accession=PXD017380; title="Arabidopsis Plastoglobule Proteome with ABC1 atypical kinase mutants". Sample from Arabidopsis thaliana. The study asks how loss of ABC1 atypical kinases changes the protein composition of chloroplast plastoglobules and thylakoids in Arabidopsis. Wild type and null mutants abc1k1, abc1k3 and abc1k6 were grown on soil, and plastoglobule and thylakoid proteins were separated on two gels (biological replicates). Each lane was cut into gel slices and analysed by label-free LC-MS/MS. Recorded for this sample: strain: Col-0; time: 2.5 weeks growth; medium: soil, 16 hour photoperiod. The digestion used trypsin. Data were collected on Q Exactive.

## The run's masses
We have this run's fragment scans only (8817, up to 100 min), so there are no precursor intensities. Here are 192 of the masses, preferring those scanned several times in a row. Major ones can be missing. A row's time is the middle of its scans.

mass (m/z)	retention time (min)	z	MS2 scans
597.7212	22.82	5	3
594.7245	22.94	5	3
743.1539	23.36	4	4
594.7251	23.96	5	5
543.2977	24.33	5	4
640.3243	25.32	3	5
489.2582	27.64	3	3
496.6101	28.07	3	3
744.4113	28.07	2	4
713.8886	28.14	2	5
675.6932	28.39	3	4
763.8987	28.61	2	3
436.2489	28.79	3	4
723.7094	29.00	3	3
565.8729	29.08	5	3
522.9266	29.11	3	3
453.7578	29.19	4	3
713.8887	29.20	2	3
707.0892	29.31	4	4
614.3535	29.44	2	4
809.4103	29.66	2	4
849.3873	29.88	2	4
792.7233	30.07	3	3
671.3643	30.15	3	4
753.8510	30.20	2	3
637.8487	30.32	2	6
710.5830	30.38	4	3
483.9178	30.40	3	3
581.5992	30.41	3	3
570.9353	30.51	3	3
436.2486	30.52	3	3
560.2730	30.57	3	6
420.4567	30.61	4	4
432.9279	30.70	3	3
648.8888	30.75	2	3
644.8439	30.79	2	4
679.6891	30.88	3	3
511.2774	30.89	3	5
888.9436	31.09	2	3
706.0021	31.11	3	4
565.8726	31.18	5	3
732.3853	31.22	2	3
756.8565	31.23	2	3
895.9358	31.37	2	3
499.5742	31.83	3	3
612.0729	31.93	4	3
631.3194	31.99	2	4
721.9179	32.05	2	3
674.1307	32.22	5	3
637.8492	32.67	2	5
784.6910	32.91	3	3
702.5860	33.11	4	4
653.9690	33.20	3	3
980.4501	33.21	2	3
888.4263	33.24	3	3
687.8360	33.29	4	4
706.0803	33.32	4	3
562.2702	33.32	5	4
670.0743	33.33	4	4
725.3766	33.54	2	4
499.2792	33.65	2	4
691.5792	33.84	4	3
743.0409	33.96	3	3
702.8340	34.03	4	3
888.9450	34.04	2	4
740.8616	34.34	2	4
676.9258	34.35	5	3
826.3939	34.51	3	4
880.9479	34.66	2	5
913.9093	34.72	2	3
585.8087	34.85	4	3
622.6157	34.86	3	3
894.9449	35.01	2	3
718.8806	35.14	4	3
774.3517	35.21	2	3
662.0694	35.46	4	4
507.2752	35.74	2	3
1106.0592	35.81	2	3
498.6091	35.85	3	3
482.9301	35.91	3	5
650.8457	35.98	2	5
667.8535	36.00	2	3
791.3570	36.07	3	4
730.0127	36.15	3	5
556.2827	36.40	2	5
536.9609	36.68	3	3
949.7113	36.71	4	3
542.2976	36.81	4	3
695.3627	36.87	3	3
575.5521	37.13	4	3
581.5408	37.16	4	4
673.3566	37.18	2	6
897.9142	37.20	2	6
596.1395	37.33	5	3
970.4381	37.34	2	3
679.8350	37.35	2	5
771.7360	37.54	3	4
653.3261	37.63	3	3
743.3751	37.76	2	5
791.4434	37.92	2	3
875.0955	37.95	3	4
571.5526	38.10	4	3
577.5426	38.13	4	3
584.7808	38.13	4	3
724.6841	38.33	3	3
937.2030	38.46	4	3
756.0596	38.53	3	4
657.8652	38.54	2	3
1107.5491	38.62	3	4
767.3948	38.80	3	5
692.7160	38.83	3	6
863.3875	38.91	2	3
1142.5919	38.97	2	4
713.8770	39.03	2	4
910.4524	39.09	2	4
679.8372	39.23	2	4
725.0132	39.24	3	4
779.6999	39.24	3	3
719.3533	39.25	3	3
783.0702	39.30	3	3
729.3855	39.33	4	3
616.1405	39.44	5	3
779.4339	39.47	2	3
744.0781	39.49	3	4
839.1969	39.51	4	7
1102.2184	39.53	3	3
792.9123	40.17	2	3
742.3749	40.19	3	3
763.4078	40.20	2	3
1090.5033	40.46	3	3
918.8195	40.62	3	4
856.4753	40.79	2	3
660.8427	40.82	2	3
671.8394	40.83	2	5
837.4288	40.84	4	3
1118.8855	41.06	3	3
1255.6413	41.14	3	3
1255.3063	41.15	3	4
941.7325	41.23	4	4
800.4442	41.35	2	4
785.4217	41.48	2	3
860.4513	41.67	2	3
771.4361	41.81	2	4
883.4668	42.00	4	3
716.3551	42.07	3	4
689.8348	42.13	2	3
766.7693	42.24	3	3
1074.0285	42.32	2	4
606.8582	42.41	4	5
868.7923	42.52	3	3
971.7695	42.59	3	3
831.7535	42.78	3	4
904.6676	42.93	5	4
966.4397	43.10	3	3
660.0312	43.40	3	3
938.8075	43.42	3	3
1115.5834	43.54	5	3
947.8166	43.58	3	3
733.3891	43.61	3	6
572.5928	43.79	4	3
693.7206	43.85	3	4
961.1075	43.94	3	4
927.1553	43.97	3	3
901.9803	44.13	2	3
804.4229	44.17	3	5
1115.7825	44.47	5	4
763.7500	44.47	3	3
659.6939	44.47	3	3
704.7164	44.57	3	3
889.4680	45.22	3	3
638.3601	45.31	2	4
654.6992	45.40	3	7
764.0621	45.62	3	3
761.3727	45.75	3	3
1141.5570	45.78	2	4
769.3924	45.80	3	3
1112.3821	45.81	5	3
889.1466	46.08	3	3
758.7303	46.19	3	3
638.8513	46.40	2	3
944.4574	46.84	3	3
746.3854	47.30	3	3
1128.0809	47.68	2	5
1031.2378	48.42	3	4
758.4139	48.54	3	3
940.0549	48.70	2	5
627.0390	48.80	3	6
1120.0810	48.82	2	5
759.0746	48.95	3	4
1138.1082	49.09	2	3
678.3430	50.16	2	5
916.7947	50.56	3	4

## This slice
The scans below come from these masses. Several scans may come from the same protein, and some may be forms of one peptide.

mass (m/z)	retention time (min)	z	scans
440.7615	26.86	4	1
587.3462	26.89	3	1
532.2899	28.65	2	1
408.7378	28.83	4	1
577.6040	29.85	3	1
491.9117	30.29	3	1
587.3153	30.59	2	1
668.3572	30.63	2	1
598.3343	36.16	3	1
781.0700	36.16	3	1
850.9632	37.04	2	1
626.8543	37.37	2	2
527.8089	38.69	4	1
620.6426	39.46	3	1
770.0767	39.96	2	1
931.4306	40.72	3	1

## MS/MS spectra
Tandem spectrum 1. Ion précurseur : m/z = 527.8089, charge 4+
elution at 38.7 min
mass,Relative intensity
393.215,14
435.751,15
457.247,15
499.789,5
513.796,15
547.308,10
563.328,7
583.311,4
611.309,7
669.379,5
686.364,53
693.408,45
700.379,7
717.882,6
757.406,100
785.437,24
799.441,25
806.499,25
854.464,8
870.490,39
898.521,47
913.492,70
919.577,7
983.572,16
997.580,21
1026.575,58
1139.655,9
Top candidate: VLGLRPFDVQLIGGM(ox)VLHK
Match confidence: 90%
Assigned peaks: 700.379 y6 | 757.406 y7 | 870.490 y8 | 435.751 y8(2+) | 983.572 y9 | 785.437 y14(2+) | 898.521 b8 | 997.580 b9 | 563.328 b10(2+) | 693.408 y7-64 | 919.577 y9-64 | 854.464 y15-18(2+)

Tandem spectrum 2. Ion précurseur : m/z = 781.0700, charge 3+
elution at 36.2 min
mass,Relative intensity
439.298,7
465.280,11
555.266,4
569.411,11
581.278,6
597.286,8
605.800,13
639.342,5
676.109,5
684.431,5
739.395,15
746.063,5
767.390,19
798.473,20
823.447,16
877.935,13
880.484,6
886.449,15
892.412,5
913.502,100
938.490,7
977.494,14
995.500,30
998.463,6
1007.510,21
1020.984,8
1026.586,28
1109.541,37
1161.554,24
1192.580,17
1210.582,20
Top candidate: unidentified

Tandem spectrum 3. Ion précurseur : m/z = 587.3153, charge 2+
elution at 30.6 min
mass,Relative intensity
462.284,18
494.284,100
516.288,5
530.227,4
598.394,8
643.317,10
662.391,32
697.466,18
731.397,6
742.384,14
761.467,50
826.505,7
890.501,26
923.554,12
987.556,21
Top candidate: GEPEVGM(ox)LVVK
Match confidence: 90%
Assigned peaks: 662.391 y6 | 761.467 y7 | 890.501 y8 | 987.556 y9 | 494.284 y9(2+) | 598.394 y6-64 | 697.466 y7-64 | 826.505 y8-64 | 923.554 y9-64 | 462.284 y9-64(2+) | 530.227 internal-PEVGM(ox) | 643.317 internal-PEVGM(ox)L

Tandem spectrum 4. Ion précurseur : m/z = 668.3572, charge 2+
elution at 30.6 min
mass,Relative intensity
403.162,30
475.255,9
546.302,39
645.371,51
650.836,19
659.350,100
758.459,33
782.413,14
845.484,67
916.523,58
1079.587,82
Top candidate: QQYASIVASVNR
Match confidence: 99%
Assigned peaks: 546.302 y5 | 645.371 y6 | 758.459 y7 | 845.484 y8 | 916.523 y9 | 1079.587 y10 | 403.162 b3-17 | 659.350 p-18(2+)

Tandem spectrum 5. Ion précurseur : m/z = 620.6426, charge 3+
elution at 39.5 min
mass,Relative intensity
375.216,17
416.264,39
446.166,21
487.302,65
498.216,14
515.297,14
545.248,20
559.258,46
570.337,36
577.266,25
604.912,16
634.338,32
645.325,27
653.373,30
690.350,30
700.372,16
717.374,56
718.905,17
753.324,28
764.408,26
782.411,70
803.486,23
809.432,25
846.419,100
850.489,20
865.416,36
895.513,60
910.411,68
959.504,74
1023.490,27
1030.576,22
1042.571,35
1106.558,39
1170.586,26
Top candidate: LEGYNLFLEM(ox)M(ox)AQIR
Match confidence: 99%
Assigned peaks: 416.264 y3 | 487.302 y4 | 634.338 y5 | 910.411 y7 | 577.266 b5 | 690.350 b6 | 570.337 y5-64 | 717.374 y6-64 | 846.419 y7-64 | 959.504 y8-64 | 559.258 b5-18

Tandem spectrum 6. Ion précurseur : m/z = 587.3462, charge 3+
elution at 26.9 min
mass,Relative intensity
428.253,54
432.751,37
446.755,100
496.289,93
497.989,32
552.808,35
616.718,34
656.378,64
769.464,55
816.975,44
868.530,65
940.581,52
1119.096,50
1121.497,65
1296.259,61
Top candidate: KKQEGLHAVIVEVGPR
Match confidence: 90%
Assigned peaks: 656.378 y6 | 769.464 y7 | 868.530 y8 | 446.755 b8(2+) | 496.289 b9(2+)

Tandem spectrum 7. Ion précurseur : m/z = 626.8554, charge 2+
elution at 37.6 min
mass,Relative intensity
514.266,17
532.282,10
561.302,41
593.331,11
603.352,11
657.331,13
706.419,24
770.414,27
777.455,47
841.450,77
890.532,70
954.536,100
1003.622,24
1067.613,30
Top candidate: NAILAIM(ox)SIYK
Match confidence: 99%
Assigned peaks: 657.331 y5 | 770.414 y6 | 841.450 y7 | 954.536 y8 | 1067.613 y9 | 593.331 y5-64 | 706.419 y6-64 | 777.455 y7-64 | 890.532 y8-64 | 1003.622 y9-64

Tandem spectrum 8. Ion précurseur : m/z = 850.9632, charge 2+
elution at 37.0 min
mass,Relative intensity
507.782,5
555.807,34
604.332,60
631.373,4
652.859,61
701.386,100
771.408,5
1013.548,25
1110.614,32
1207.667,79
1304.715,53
Top candidate: EGLPPPPPAVDLELEK
Match confidence: 90%
Assigned peaks: 631.373 y5 | 1013.548 y9 | 1110.614 y10 | 555.807 y10(2+) | 1207.667 y11 | 604.332 y11(2+) | 1304.715 y12 | 652.859 y12(2+) | 701.386 y13(2+)

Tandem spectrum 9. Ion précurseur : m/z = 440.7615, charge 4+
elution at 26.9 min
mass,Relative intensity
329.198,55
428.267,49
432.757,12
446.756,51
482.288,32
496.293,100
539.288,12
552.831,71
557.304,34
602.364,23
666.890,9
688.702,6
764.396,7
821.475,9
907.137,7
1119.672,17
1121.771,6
Top candidate: KKQEGLHAVIVEVGPR
Match confidence: 90%
Assigned peaks: 329.198 y3 | 428.267 y4 | 557.304 y5 | 821.475 b7 | 446.756 b8(2+) | 496.293 b9(2+) | 552.831 b10(2+) | 602.364 b11(2+) | 666.890 b12(2+) | 539.288 y5-18

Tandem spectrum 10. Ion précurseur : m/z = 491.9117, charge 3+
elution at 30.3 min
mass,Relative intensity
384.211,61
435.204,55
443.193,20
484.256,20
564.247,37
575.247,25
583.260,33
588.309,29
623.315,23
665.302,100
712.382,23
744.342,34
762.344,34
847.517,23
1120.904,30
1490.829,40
Top candidate: VFHLQSPTEMER
Match confidence: 90%
Assigned peaks: 435.204 y3 | 564.247 y4 | 665.302 y5 | 762.344 y6 | 712.382 b6 | 744.342 y6-18

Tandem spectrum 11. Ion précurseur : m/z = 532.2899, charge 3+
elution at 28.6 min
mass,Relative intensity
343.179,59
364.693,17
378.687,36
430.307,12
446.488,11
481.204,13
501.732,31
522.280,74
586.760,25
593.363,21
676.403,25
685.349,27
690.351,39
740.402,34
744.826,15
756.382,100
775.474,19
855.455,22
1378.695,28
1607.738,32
Top candidate: IRHDYAVM(ox)YVALK
Match confidence: 99%
Assigned peaks: 430.307 y4 | 593.363 y5 | 740.402 y6 | 522.280 b4 | 685.349 b5 | 343.179 b5(2+) | 756.382 b6 | 378.687 b6(2+) | 855.455 b7 | 676.403 y6-64 | 775.474 y7-64

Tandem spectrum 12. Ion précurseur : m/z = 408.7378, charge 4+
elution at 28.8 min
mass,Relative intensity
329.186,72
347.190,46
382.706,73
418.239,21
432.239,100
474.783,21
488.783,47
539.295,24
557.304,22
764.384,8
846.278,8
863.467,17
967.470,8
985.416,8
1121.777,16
Compared with scan 9, the neutral mass is about 128.09 Da lighter. Shared peaks include that scan's y5. Shifted by that mass, divided by the ion's charge: scan 9's b8(2+) to 382.706 (b7(2+) here), b9(2+) to 432.239 (b8(2+) here), b10(2+) to 488.783 (b9(2+) here).
Top candidate: KQEGLHAVIVEVGPR
Match confidence: 90%
Assigned peaks: 557.304 y5 | 347.190 b6(2+) | 382.706 b7(2+) | 863.467 b8 | 432.239 b8(2+) | 488.783 b9(2+) | 539.295 y5-18

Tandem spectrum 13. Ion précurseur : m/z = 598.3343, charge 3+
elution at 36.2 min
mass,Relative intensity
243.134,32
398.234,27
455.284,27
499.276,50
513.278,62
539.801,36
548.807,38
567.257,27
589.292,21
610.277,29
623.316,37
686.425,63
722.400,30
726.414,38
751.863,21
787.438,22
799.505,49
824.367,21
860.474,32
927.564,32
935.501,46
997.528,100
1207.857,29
Top candidate: VNQELLVHTEELLQK
Match confidence: 90%
Assigned peaks: 860.474 y7 | 997.528 y8 | 499.276 y8(2+) | 548.807 y9(2+) | 726.414 y12(2+) | 539.801 y9-18(2+)

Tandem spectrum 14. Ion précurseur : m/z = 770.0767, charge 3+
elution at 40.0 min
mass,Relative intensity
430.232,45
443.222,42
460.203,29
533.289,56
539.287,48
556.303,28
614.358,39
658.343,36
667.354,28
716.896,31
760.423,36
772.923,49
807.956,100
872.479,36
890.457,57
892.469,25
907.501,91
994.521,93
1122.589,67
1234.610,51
Top candidate: ISNQIVSLTTEQSFNIGLESK
Match confidence: 90%
Assigned peaks: 533.289 y5 | 760.423 y7 | 907.501 y8 | 994.521 y9 | 1122.589 y10 | 443.222 b4 | 556.303 b5 | 890.457 y8-17 | 1234.610 y11-17 | 539.287 b5-17 | 460.203 internal-TTEQ

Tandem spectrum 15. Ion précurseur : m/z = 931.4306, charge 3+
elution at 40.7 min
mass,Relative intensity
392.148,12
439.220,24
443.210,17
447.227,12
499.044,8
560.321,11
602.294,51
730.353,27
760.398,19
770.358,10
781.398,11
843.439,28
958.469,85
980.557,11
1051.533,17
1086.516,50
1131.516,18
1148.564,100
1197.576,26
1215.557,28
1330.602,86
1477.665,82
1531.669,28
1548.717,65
Top candidate: ALEEINQEM(ox)GLAFDEQDLQYYTR
Match confidence: 99%
Assigned peaks: 602.294 y4 | 730.353 y5 | 843.439 y6 | 958.469 y7 | 1086.516 y8 | 1215.557 y9 | 1330.602 y10 | 1477.665 y11 | 1548.717 y12 | 443.210 b4 | 1131.516 b10 | 1197.576 y9-18 | 1531.669 y12-17 | 392.148 internal-FDE | 447.227 internal-LAFD

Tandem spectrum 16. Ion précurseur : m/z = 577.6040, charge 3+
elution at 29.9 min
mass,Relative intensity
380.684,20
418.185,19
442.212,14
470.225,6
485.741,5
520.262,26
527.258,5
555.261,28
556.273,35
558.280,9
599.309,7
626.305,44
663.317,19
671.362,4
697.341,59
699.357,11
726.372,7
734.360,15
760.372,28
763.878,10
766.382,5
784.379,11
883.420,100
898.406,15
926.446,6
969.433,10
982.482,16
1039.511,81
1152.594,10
Top candidate: GM(ox)EGSTLGVWAAHGEGR
Match confidence: 99%
Assigned peaks: 555.261 y5 | 626.305 y6 | 697.341 y7 | 883.420 y8 | 442.212 y8(2+) | 982.482 y9 | 1039.511 y10 | 520.262 y10(2+) | 1152.594 y11 | 699.357 y14(2+) | 763.878 y15(2+) | 556.273 p-64(3+)

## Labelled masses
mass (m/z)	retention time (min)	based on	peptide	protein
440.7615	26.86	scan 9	KKQEGLHAVIVEVGPR	At1g74260
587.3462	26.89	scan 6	KKQEGLHAVIVEVGPR	At1g74260
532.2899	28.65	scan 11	IRHDYAVM(ox)YVALK	FTSHI5
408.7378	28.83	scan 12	KQEGLHAVIVEVGPR	At1g74260
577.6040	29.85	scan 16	GM(ox)EGSTLGVWAAHGEGR	At1g74260
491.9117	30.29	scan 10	VFHLQSPTEMER	FTSHI5
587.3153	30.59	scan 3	GEPEVGM(ox)LVVK	At1g74260
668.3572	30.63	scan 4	QQYASIVASVNR	SECA1
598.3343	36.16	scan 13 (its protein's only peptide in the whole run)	VNQELLVHTEELLQK	BRO1 (rests on one peptide)
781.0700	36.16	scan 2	no label	-
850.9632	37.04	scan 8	EGLPPPPPAVDLELEK	At1g74260
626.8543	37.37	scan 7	NAILAIM(ox)SIYK	At4g31490 (or a close relative)
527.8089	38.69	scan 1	VLGLRPFDVQLIGGM(ox)VLHK	SECA1
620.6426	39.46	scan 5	LEGYNLFLEM(ox)M(ox)AQIR	SECA1
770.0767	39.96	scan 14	ISNQIVSLTTEQSFNIGLESK	At1g74260
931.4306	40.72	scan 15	ALEEINQEM(ox)GLAFDEQDLQYYTR	At1g74260

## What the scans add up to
- Scans 1, 4 and 5: 3 peptides of Protein translocase subunit SECA1, chloroplastic (SECA1, Q9SYI0). These scans cover residues 93-104, 152-170 and 954-968 of its 1022 residues.
- Scans 3, 6, 8, 9, 12, 14, 15 and 16: 7 peptides of Probable phosphoribosylformylglycinamidine synthase, chloroplastic/mitochondrial (At1g74260, Q9M8D3). These scans cover residues 112-132, 163-178, 267-289, 526-536, 696-711 and 1290-1306 of its 1407 residues.
- Scans 10 and 11: 2 peptides of Probable inactive ATP-dependent zinc metalloprotease FTSHI 5, chloroplastic (FTSHI5, F4J3N2). These scans cover residues 533-545 and 949-960 of its 1320 residues.